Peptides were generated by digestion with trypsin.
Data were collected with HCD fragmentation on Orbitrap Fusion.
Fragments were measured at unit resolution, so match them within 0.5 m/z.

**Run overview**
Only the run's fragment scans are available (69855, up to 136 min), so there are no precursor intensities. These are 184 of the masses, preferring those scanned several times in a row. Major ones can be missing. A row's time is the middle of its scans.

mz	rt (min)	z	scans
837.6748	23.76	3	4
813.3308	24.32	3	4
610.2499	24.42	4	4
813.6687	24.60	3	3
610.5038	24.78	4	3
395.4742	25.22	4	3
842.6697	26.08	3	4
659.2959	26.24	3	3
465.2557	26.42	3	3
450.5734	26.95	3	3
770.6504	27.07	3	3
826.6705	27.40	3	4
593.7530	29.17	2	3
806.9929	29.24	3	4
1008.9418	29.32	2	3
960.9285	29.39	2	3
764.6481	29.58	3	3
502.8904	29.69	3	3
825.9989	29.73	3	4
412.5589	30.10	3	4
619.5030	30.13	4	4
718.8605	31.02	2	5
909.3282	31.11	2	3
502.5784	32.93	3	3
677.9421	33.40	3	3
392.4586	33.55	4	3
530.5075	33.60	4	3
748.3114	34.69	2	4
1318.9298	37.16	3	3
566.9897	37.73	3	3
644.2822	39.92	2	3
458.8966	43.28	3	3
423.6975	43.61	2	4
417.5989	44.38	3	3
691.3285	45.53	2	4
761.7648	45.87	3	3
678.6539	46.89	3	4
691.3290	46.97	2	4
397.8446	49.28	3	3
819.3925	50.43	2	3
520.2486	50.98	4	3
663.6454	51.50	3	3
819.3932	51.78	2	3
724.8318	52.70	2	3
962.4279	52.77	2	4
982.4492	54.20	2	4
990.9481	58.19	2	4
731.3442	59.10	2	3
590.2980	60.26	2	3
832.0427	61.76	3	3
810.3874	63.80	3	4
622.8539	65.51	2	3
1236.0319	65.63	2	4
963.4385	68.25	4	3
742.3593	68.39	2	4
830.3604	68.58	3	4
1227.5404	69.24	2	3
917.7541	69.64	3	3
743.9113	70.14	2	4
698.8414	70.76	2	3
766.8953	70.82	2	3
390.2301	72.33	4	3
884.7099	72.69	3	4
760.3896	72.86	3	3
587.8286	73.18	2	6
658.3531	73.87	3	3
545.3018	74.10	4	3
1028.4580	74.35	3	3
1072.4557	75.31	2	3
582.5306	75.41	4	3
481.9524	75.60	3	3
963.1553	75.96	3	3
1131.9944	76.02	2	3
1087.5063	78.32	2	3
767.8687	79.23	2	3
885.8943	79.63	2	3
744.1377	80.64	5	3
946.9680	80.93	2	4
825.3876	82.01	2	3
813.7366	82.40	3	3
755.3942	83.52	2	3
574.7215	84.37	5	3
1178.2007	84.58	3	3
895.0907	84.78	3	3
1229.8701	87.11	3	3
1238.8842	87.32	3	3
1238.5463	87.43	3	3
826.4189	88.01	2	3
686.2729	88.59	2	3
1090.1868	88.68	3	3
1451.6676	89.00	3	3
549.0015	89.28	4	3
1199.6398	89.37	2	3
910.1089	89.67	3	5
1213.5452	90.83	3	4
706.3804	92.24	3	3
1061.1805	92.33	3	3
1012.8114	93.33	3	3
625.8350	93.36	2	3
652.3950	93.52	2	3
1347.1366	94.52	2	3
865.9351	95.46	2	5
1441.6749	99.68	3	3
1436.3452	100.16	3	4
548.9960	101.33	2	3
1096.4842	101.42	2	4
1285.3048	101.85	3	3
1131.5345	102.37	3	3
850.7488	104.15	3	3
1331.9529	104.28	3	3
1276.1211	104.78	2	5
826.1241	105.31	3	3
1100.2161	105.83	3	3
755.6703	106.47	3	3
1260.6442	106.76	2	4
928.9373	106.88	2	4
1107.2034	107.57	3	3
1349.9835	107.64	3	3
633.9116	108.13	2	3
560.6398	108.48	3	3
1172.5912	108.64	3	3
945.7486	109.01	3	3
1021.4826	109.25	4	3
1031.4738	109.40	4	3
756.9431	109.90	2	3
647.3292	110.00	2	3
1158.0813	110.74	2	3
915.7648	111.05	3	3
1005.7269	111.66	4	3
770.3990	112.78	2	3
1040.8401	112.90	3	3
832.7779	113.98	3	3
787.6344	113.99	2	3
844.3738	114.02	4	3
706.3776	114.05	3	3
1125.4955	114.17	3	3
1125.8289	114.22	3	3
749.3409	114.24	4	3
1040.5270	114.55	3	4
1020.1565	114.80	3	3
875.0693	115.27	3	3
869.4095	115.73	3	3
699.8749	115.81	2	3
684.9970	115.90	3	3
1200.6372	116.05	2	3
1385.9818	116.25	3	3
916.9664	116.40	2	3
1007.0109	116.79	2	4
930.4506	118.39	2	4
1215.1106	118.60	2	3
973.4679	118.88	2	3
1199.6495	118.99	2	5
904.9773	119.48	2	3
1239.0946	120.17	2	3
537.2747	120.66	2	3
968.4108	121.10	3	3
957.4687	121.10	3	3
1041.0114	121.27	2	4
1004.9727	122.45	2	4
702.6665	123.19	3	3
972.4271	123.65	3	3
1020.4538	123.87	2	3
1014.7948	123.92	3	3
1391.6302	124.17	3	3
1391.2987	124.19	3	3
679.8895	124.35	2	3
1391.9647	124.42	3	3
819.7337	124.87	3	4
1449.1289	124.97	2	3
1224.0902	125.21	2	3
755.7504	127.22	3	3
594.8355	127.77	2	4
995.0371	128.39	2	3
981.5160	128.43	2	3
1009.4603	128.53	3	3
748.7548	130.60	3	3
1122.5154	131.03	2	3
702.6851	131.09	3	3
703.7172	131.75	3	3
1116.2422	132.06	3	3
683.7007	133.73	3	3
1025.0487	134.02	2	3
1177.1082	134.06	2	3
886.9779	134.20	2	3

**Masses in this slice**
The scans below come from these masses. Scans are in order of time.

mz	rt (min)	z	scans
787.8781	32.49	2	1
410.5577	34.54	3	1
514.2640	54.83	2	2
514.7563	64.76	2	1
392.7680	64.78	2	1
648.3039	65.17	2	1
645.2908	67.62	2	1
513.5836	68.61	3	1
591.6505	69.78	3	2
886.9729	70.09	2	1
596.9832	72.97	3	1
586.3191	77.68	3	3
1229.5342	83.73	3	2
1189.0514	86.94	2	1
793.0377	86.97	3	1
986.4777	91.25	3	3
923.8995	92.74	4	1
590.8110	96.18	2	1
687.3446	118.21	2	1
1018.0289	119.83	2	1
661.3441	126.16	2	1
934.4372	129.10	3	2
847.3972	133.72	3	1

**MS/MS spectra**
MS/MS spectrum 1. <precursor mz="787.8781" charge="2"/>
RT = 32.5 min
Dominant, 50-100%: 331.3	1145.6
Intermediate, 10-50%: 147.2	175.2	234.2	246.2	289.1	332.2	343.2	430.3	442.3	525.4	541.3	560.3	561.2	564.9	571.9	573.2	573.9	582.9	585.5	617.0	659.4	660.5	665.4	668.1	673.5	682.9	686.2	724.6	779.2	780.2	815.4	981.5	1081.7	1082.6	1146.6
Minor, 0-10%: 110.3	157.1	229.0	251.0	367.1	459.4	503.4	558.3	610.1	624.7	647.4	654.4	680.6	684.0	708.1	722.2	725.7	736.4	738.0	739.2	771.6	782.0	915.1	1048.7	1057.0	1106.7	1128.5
Interpretation: LDNSPNM(ox)NITQPSK (confidence 99%)
Fragment annotation:
  147.2 y1+
  234.2 y2+
  331.3 y3+
  459.4 y4+
  560.3 y5+
  673.5 y6+
  1048.7 y9+
  1145.6 y10+
  617.0 y11++
  229.0 b2+
  343.2 b3+
  430.3 b4+
  442.3 y4-NH3+
  779.2 parent-H2O++
  561.2 y5+ isotope
  1146.6 y10+ isotope

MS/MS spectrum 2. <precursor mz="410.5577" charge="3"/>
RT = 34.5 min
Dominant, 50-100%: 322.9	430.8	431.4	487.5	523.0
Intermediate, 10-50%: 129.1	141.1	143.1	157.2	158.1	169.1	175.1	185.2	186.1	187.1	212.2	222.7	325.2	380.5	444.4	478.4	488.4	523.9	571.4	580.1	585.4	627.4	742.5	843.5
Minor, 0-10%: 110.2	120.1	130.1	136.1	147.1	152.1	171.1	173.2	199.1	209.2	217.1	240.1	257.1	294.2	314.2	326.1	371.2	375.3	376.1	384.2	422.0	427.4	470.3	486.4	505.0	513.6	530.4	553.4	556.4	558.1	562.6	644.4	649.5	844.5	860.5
Interpretation: ANALTDAELRR (confidence 99%)
Fragment annotation:
  175.1 y1+
  444.4 y3+
  222.7 y3++
  644.4 y5+
  322.9 y5++
  380.5 y6++
  860.5 y7+
  430.8 y7++
  487.5 y8++
  523.0 y9++
  580.1 y10++
  186.1 b2+
  257.1 b3+
  427.4 y3-NH3+
  556.4 y4-NH3+
  371.2 y6-H2O++
  478.4 y8-H2O++
  169.1 b2-NH3+
  240.1 b3-NH3+

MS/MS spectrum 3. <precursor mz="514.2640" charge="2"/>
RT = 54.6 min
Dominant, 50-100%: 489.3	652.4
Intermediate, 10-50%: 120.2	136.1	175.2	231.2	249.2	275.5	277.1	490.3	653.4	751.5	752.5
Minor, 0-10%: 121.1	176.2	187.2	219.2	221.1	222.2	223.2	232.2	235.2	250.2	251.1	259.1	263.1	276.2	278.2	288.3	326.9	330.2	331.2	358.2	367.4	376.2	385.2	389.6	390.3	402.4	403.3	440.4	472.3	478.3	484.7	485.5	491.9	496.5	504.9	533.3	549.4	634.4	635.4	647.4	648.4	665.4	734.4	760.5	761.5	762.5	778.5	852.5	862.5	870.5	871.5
Interpretation: EFVYSNLR (confidence 99%)
Fragment annotation:
  175.2 y1+
  288.3 y2+
  402.4 y3+
  489.3 y4+
  652.4 y5+
  751.5 y6+
  277.1 b2+
  376.2 b3+
  472.3 y4-NH3+
  634.4 y5-H2O+
  635.4 y5-NH3+
  734.4 y6-NH3+
  259.1 b2-H2O+
  358.2 b3-H2O+
  249.2 a2+
  120.2 F immonium
  136.1 Y immonium
  403.3 y3+ isotope
  490.3 y4+ isotope
  653.4 y5+ isotope
  752.5 y6+ isotope

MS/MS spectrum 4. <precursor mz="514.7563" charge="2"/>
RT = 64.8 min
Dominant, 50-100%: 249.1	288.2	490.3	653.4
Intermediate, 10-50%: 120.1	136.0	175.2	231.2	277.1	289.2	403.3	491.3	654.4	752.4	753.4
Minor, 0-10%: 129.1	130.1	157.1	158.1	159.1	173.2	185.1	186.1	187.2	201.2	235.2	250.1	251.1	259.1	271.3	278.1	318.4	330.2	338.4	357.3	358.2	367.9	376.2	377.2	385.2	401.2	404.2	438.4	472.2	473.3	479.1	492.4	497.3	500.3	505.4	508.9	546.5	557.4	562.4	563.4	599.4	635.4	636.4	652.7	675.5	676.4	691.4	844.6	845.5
Against scan 3, the neutral mass is about 0.98 Da heavier. Recurring here: that scan's b2+, b3+, y1+ and y2+.
Interpretation: EFVYSN(deam)LR (confidence 99%)
Fragment annotation:
  175.2 y1+
  288.2 y2+
  403.3 y3+
  490.3 y4+
  653.4 y5+
  752.4 y6+
  277.1 b2+
  376.2 b3+
  157.1 y1-H2O+
  271.3 y2-NH3+
  385.2 y3-H2O+
  635.4 y5-H2O+
  259.1 b2-H2O+
  358.2 b3-H2O+
  249.1 a2+
  120.1 F immonium
  136.0 Y immonium
  404.2 y3+ isotope
  491.3 y4+ isotope
  654.4 y5+ isotope
  753.4 y6+ isotope

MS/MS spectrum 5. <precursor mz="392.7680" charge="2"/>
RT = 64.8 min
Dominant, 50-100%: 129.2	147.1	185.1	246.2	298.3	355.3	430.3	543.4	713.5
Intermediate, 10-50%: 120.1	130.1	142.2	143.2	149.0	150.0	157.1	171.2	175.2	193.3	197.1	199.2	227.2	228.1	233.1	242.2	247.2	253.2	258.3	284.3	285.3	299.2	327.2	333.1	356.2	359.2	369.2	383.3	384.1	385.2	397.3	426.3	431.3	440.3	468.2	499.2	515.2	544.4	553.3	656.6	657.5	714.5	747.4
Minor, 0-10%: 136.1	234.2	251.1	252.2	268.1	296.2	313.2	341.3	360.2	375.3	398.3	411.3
Interpretation: AGLLAIVK (confidence 99%)
Fragment annotation:
  147.1 y1+
  246.2 y2+
  359.2 y3+
  430.3 y4+
  543.4 y5+
  656.6 y6+
  713.5 y7+
  242.2 b3+
  355.3 b4+
  426.3 b5+
  341.3 y3-H2O+
  129.2 b2+ or y1-H2O+
  356.2 b4+ isotope
  360.2 y3+ isotope
  431.3 y4+ isotope
  544.4 y5+ isotope
  657.5 y6+ isotope
  714.5 y7+ isotope

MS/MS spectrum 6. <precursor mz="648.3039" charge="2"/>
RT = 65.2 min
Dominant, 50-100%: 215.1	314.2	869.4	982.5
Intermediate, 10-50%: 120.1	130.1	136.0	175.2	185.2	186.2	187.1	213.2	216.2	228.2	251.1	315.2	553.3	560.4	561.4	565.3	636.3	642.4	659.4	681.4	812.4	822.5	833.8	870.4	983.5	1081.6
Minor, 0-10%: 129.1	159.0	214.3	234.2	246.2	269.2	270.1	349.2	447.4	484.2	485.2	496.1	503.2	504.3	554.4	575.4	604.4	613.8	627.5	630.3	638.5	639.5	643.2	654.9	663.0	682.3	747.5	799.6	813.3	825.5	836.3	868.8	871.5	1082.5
Interpretation: DVVIGMGACTDSK (confidence 90%)
Fragment annotation:
  234.2 y2+
  349.2 y3+
  553.3 y5+
  681.4 y7+
  812.4 y8+
  869.4 y9+
  982.5 y10+
  1081.6 y11+
  215.1 b2+
  314.2 b3+
  484.2 b5+
  129.1 y1-H2O+
  130.1 y1-NH3+
  187.1 a2+
  554.4 y5+ isotope
  682.3 y7+ isotope
  813.3 y8+ isotope
  870.4 y9+ isotope
  983.5 y10+ isotope
  1082.5 y11+ isotope

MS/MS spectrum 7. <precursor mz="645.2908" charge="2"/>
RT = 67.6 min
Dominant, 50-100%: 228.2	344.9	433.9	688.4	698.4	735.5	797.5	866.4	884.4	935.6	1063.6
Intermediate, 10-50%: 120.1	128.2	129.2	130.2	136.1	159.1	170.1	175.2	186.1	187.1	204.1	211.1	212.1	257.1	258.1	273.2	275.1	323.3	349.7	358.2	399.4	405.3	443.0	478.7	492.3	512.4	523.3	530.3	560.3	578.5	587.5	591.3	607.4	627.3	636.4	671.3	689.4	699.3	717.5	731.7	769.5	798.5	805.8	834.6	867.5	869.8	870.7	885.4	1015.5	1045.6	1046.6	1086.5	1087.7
Interpretation: HYGPGWVSMANA (confidence 99%)
Fragment annotation:
  204.1 y2+
  275.1 y3+
  358.2 b3+
  512.4 b5+
  698.4 b6+
  349.7 b6++
  797.5 b7+
  399.4 b7++
  884.4 b8+
  1015.5 b9+
  1086.5 b10+
  186.1 y2-H2O+
  257.1 y3-H2O+
  258.1 y3-NH3+
  866.4 b8-H2O+
  273.2 a2+
  636.4 parent-H2O++
  136.1 Y immonium
  159.1 W immonium
  699.3 b6+ isotope
  798.5 b7+ isotope
  867.5 b8-H2O+ isotope
  885.4 b8+ isotope

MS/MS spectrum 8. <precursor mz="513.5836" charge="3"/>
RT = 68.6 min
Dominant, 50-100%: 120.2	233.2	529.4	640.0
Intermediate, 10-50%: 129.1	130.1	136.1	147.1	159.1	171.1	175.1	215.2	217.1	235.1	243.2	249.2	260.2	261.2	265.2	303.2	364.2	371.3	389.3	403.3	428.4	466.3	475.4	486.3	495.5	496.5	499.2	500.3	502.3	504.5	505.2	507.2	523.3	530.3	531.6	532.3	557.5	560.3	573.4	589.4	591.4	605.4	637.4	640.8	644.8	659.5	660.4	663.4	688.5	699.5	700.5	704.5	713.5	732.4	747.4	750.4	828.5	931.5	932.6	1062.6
Interpretation: LFTDMCEGLPEKR (confidence 90%)
Fragment annotation:
  175.1 y1+
  303.2 y2+
  529.4 y4+
  265.2 y4++
  699.5 y6+
  828.5 y7+
  931.5 y8+
  466.3 y8++
  1062.6 y9+
  531.6 y9++
  589.4 y10++
  640.0 y11++
  713.5 y12++
  261.2 b2+
  243.2 b2-H2O+
  233.2 a2+
  120.2 F immonium
  530.3 y4+ isotope
  700.5 y6+ isotope
  932.6 y8+ isotope

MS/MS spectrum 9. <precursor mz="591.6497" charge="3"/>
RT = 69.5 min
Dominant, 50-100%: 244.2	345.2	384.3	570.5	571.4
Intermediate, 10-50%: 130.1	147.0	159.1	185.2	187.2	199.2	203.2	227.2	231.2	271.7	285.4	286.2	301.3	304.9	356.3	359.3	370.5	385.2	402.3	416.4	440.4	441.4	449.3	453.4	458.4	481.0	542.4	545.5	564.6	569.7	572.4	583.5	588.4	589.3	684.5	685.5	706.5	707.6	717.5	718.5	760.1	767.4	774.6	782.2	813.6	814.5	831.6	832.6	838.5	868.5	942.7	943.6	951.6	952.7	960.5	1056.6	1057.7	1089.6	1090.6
Interpretation: RQVWM(ox)GGEELILTPK (confidence 99%)
Fragment annotation:
  147.0 y1+
  244.2 y2+
  345.2 y3+
  458.4 y4+
  684.5 y6+
  813.6 y7+
  942.7 y8+
  1056.6 y10+
  384.3 b3+
  570.5 b4+
  717.5 b5+
  359.3 b5++
  774.6 b6+
  831.6 b7+
  416.4 b7++
  960.5 b8+
  481.0 b8++
  1089.6 b9+
  545.5 b9++
  227.2 y2-NH3+
  440.4 y4-H2O+
  356.3 a3+
  542.4 a4+
  159.1 W immonium
  385.2 b3+ isotope
  685.5 y6+ isotope
  718.5 b5+ isotope
  814.5 y7+ isotope
  832.6 b7+ isotope
  943.6 y8+ isotope
  1057.7 y10+ isotope
  1090.6 b9+ isotope

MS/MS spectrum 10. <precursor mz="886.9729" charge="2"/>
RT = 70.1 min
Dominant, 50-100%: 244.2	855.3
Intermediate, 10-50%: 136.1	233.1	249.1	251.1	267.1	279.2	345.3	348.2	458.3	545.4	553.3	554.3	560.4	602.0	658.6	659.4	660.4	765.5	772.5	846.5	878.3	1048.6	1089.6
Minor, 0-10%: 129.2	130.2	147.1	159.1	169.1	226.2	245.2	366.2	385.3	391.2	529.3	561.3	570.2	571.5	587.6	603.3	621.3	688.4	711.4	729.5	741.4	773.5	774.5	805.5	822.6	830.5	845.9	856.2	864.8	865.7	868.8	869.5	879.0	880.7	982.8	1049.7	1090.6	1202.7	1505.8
The same neutral mass as scan 9, at another charge. Recurring here: scan 9's b4+, b9+, b9++, y1+, y2+, y3+ and y4+.
Interpretation: RQVWM(ox)GGEELILTPK (confidence 99%)
Fragment annotation:
  147.1 y1+
  244.2 y2+
  345.3 y3+
  458.3 y4+
  571.5 y5+
  570.2 b4+
  1089.6 b9+
  545.4 b9++
  1202.7 b10+
  602.0 b10++
  658.6 b11++
  765.5 b13++
  226.2 y2-H2O+
  267.1 b2-H2O+
  366.2 b3-H2O+
  553.3 b4-NH3+
  878.3 parent-H2O++
  159.1 W immonium
  1090.6 b9+ isotope

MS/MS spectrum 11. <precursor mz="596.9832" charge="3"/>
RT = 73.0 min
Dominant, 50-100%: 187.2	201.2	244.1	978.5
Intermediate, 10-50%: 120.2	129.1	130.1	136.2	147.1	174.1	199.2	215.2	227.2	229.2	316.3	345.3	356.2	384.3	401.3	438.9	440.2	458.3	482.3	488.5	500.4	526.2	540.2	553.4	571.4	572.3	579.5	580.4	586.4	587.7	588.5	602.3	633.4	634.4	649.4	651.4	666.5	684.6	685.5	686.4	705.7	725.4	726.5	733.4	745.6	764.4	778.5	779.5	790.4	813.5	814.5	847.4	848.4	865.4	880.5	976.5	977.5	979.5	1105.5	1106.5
Compared with scan 10, the neutral mass is about 16.00 Da heavier. Shared peaks include scan 10's y1+, y2+, y3+, y4+ and y5+. Shifted by that mass: scan 10's b9+ to 1105.5.
Interpretation: RQVW(diox)MGGEELILTPK (confidence 85%) or RQVWM(diox)GGEELILTPK (confidence 5%)
Fragment annotation (first sequence):
  147.1 y1+
  244.1 y2+
  345.3 y3+
  458.3 y4+
  571.4 y5+
  684.6 y6+
  813.5 y7+
  500.4 y9++
  384.3 b3+
  602.3 b4+
  733.4 b5+
  790.4 b6+
  847.4 b7+
  976.5 b8+
  1105.5 b9+
  130.1 y1-NH3+
  227.2 y2-NH3+
  764.4 b13-H2O++
  356.2 a3+
  129.1 a1+ or y1-H2O+
  553.4 b9++ or y5-H2O+
  666.5 b11++ or y6-H2O+
  572.3 y5+ isotope
  814.5 y7+ isotope
  848.4 b7+ isotope
  1106.5 b9+ isotope

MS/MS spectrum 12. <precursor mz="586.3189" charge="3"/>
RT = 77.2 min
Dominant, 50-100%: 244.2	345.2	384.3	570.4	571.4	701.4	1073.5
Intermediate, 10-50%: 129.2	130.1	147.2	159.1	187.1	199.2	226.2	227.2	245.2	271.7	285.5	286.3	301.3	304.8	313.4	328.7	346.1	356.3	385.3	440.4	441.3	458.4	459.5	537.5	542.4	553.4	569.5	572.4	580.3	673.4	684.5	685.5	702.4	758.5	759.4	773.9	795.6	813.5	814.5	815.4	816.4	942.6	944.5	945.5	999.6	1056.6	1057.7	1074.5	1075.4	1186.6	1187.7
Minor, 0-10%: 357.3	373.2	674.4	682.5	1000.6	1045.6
Compared with scan 9, this peptide measures about 15.99 Da lighter. The peaks in common include that scan's y1+, y2+, y3+, y4+, y6+, y7+, y8+ and y10+. Moved by the same mass: scan 9's b5+ to 701.4, b6+ to 758.5, b7+ to 815.4, b8+ to 944.5, b9+ to 1073.5.
Interpretation: RQVWMGGEELILTPK (confidence 99%)
Fragment annotation:
  147.2 y1+
  244.2 y2+
  345.2 y3+
  458.4 y4+
  571.4 y5+
  684.5 y6+
  813.5 y7+
  942.6 y8+
  999.6 y9+
  1056.6 y10+
  384.3 b3+
  570.4 b4+
  701.4 b5+
  758.5 b6+
  815.4 b7+
  944.5 b8+
  1073.5 b9+
  537.5 b9++
  1186.6 b10+
  130.1 y1-NH3+
  226.2 y2-H2O+
  227.2 y2-NH3+
  440.4 y4-H2O+
  795.6 y7-H2O+
  129.2 a1+
  356.3 a3+
  542.4 a4+
  673.4 a5+
  553.4 y5-H2O+ or b4-NH3+
  159.1 W immonium
  385.3 b3+ isotope
  459.5 y4+ isotope
  572.4 y5+ isotope
  685.5 y6+ isotope
  702.4 b5+ isotope
  759.4 b6+ isotope
  814.5 y7+ isotope
  816.4 b7+ isotope
  945.5 b8+ isotope
  1000.6 y9+ isotope
  1057.7 y10+ isotope
  1074.5 b9+ isotope

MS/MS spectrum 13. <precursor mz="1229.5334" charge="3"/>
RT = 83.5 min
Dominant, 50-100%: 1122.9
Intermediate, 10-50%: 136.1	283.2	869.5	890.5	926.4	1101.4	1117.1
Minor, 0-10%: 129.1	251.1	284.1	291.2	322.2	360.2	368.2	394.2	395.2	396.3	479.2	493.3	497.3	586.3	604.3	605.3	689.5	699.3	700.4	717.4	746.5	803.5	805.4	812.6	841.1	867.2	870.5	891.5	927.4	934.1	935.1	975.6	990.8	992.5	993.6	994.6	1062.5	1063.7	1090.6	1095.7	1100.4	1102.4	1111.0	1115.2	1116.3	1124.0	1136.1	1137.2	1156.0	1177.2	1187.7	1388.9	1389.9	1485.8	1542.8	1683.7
Interpretation: SAYPGQITSNM[+15.9949]FCAGYLEGGKDSCQGDSGGPVVCSGK (confidence 90%)
Fragment annotation:
  291.2 y3+
  394.2 y4+
  493.3 y5+
  689.5 y7+
  746.5 y8+
  803.5 y9+
  890.5 y10+
  1062.5 y12+
  812.6 y17++
  869.5 y19++
  934.1 y20++
  1100.4 y23++
  1136.1 y24++
  1187.7 y25++
  1485.8 y30++
  1122.9 y34+++
  322.2 b3+
  604.3 b6+
  717.4 b7+
  975.6 b18++
  129.1 y1-H2O+
  586.3 b6-H2O+
  699.3 b7-H2O+
  700.4 b7-NH3+
  136.1 Y immonium
  395.2 y4+ isotope
  891.5 y10+ isotope
  1063.7 y12+ isotope

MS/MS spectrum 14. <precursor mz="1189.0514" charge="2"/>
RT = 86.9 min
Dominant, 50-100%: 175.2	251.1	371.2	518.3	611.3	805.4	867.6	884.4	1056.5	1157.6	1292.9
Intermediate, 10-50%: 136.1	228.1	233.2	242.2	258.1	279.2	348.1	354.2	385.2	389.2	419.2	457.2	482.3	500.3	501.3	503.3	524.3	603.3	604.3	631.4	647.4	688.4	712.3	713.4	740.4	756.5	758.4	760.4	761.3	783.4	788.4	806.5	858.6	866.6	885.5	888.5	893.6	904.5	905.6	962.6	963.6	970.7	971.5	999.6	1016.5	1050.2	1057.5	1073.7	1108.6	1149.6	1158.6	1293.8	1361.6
Interpretation: FLQELEQQGFTGDTATSYADR (confidence 99%)
Fragment annotation:
  175.2 y1+
  524.3 y4+
  611.3 y5+
  712.3 y6+
  783.4 y7+
  884.4 y8+
  1056.5 y10+
  1157.6 y11+
  1361.6 y13+
  389.2 b3+
  518.3 b4+
  631.4 b5+
  760.4 b6+
  888.5 b7+
  1016.5 b8+
  1073.7 b9+
  371.2 b3-H2O+
  500.3 b4-H2O+
  233.2 a2+
  999.6 b8-NH3+ or y9+
  136.1 Y immonium
  885.5 y8+ isotope
  1057.5 y10+ isotope
  1158.6 y11+ isotope

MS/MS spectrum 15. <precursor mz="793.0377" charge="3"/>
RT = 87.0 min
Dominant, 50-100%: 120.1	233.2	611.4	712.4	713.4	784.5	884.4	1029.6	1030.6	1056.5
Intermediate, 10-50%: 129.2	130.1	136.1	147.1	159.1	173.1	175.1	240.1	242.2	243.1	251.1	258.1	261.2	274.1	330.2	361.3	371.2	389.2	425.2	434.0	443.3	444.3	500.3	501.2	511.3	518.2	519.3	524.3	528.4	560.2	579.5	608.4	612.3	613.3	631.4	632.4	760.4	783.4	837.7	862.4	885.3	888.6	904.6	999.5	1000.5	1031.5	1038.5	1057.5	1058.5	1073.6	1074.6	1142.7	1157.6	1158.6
The same neutral mass as scan 14, at another charge and at about the same time. Shared peaks include scan 14's y1+, y4+, y5+, y6+, y7+, y8+, y10+ and y11+.
Interpretation: FLQELEQQGFTGDTATSYADR (confidence 99%)
Fragment annotation:
  175.1 y1+
  361.3 y3+
  524.3 y4+
  611.4 y5+
  712.4 y6+
  783.4 y7+
  884.4 y8+
  999.5 y9+
  1056.5 y10+
  1157.6 y11+
  579.5 y11++
  261.2 b2+
  389.2 b3+
  518.2 b4+
  631.4 b5+
  760.4 b6+
  888.6 b7+
  1073.6 b9+
  371.2 b3-H2O+
  233.2 a2+
  500.3 b4-H2O+ or y9++
  120.1 F immonium
  136.1 Y immonium
  713.4 y6+ isotope
  885.3 y8+ isotope
  1000.5 y9+ isotope
  1057.5 y10+ isotope
  1074.6 b9+ isotope
  1158.6 y11+ isotope

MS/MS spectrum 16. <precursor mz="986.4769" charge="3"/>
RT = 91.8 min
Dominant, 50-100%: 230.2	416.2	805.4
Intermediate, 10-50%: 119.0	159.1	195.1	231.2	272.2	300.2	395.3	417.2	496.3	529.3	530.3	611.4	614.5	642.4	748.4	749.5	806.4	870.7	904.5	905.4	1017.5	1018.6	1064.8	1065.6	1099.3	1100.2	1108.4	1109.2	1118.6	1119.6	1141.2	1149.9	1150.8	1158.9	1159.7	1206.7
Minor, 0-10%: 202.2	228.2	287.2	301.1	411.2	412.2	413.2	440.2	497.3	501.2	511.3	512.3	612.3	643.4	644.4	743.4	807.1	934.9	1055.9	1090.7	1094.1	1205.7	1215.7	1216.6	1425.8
Interpretation: HHGGAALPSSSVNTPW(ox)HDRKATQTEEK (confidence 15%) or HH(ox)GGAALPSSSVNTPWHDRKATQTEEK (confidence 5%) or H(ox)HGGAALPSSSVNTPWHDRKATQTEEK (confidence 5%)
Fragment annotation (first sequence):
  1090.7 y9+
  1205.7 y10+
  195.1 b4++
  1215.7 b13+
  1216.6 b13+ isotope

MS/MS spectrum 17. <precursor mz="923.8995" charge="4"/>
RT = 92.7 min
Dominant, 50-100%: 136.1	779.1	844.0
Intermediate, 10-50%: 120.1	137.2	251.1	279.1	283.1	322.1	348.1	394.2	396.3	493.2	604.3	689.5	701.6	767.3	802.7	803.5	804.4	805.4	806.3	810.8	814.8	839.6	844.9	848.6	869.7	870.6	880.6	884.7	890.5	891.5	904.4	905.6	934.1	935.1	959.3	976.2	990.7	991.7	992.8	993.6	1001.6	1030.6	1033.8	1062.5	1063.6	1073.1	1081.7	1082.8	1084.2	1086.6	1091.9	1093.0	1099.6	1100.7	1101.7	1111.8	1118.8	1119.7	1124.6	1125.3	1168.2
Interpretation: no confident match

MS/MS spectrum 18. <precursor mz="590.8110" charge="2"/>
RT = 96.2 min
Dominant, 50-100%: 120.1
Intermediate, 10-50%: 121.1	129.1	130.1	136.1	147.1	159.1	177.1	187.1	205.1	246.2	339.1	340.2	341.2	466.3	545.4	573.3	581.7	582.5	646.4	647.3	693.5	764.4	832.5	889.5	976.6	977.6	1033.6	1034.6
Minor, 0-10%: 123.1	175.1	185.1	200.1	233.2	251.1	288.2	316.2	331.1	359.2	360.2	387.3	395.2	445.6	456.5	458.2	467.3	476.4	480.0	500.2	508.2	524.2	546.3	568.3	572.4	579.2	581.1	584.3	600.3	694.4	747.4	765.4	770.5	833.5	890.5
Interpretation: FGSGWTWLVK (confidence 99%)
Fragment annotation:
  147.1 y1+
  246.2 y2+
  359.2 y3+
  545.4 y4+
  646.4 y5+
  832.5 y6+
  889.5 y7+
  976.6 y8+
  1033.6 y9+
  205.1 b2+
  129.1 y1-H2O+
  130.1 y1-NH3+
  187.1 b2-H2O+
  331.1 b4-H2O+
  177.1 a2+
  581.7 parent-H2O++
  159.1 W immonium
  647.3 y5+ isotope
  833.5 y6+ isotope
  890.5 y7+ isotope
  977.6 y8+ isotope

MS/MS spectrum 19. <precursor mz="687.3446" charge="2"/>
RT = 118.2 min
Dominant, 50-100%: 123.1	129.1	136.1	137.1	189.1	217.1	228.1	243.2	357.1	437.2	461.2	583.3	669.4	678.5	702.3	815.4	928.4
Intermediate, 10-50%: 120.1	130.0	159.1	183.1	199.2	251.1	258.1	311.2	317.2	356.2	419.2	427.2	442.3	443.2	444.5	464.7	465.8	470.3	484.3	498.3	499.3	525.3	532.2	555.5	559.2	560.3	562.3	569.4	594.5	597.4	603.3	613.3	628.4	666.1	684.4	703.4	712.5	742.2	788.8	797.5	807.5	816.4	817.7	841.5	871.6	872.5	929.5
Interpretation: SEEDVAALLEAGVA (confidence 99%)
Fragment annotation:
  317.2 y4+
  559.2 y6+
  217.1 b2+
  461.2 b4+
  560.3 b5+
  702.3 b7+
  815.4 b8+
  928.4 b9+
  228.1 y3-H2O+
  613.3 b6-H2O+
  603.3 a6+
  189.1 y2+ or a2+
  678.5 parent-H2O++
  703.4 b7+ isotope
  816.4 b8+ isotope
  929.5 b9+ isotope

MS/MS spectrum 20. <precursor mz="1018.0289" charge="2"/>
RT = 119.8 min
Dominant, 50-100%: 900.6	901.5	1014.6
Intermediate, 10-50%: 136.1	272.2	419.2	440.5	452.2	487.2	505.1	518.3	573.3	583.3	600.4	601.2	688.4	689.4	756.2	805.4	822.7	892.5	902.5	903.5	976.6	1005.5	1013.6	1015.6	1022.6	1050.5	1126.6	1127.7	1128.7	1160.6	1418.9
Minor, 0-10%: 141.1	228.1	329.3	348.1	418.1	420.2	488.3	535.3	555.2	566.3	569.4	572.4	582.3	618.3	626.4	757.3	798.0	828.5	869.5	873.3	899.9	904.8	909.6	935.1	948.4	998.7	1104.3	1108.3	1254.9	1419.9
Interpretation: STDNSIYQLLPDAVVFPR (confidence 99%)
Fragment annotation:
  272.2 y2+
  419.2 y3+
  518.3 y4+
  688.4 y6+
  900.6 y8+
  1013.6 y9+
  1126.6 y10+
  1254.9 y11+
  418.1 b4+
  505.1 b5+
  618.3 b6+
  1022.6 b9+
  487.2 b5-H2O+
  892.5 b8-NH3+
  1005.5 b9-NH3+
  600.4 y5-NH3+ or b6-H2O+
  136.1 Y immonium

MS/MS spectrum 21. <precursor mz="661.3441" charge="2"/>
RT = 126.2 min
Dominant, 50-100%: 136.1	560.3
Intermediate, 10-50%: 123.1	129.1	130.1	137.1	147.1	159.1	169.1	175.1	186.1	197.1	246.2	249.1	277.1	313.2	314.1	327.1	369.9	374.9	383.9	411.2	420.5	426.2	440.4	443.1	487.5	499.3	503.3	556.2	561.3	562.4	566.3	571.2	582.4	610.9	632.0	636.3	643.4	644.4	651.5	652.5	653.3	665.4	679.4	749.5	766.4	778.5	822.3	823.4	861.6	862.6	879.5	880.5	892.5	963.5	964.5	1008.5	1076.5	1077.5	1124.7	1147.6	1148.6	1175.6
Interpretation: VTLELSNGSM(ox)VR (confidence 50%)
Fragment annotation:
  175.1 y1+
  679.4 y6+
  766.4 y7+
  383.9 y7++
  879.5 y8+
  440.4 y8++
  1008.5 y9+
  443.1 b4+
  556.2 b5+
  643.4 b6+
  1147.6 b11+
  652.5 parent-H2O++
  644.4 b6+ isotope
  880.5 y8+ isotope
  1148.6 b11+ isotope

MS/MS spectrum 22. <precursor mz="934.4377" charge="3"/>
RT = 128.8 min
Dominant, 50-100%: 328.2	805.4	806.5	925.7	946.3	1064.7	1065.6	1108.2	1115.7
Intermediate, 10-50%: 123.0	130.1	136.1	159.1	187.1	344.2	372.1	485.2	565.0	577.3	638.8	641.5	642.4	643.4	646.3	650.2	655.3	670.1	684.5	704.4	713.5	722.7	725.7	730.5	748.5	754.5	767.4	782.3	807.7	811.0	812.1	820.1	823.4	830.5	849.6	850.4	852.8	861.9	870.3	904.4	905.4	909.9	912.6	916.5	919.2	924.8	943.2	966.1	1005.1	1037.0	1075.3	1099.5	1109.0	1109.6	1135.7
Interpretation: none found

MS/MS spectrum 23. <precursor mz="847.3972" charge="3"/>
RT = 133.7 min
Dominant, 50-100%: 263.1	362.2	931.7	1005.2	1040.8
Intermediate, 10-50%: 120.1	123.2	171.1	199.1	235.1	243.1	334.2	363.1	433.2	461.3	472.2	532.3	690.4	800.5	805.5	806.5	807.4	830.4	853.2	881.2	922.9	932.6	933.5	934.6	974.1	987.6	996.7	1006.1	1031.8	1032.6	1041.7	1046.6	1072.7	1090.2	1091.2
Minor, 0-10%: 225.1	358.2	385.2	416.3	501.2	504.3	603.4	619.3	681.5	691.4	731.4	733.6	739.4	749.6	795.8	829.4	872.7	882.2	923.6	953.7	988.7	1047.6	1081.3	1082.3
Interpretation: FDVVAFTGNEVEWIKDAFNDHS (confidence 99%)
Fragment annotation:
  243.1 y2+
  358.2 y3+
  472.2 y4+
  619.3 y5+
  690.4 y6+
  805.5 y7+
  933.5 y8+
  1046.6 y9+
  681.5 y11++
  881.2 y15++
  931.7 y16++
  1005.2 y17++
  1040.8 y18++
  1090.2 y19++
  263.1 b2+
  362.2 b3+
  461.3 b4+
  532.3 b5+
  225.1 y2-H2O+
  235.1 a2+
  334.2 a3+
  923.6 a9+
  120.1 F immonium
  363.1 b3+ isotope
  691.4 y6+ isotope
  934.6 y8+ isotope
  1047.6 y9+ isotope

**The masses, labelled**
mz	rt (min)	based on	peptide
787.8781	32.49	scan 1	LDNSPNM(ox)NITQPSK
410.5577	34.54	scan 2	ANALTDAELRR
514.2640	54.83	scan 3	EFVYSNLR
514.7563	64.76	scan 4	EFVYSN(deam)LR
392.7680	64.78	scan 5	AGLLAIVK
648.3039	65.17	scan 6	DVVIGMGACTDSK
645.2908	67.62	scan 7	HYGPGWVSMANA
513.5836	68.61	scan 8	LFTDMCEGLPEKR
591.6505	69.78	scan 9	RQVWM(ox)GGEELILTPK
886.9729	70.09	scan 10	RQVWM(ox)GGEELILTPK
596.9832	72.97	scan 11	RQVW(diox)MGGEELILTPK (site uncertain)
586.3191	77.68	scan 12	RQVWMGGEELILTPK
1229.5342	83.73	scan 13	SAYPGQITSNM[+15.9949]FCAGYLEGGKDSCQGDSGGPVVCSGK
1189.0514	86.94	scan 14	FLQELEQQGFTGDTATSYADR
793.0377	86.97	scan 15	FLQELEQQGFTGDTATSYADR
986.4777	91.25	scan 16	HHGGAALPSSSVNTPW(ox)HDRKATQTEEK (only a guess)
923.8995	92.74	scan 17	unknown
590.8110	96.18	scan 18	FGSGWTWLVK
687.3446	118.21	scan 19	SEEDVAALLEAGVA
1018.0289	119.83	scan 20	STDNSIYQLLPDAVVFPR
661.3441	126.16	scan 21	VTLELSNGSM(ox)VR (uncertain)
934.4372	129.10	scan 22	unknown
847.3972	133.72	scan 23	FDVVAFTGNEVEWIKDAFNDHS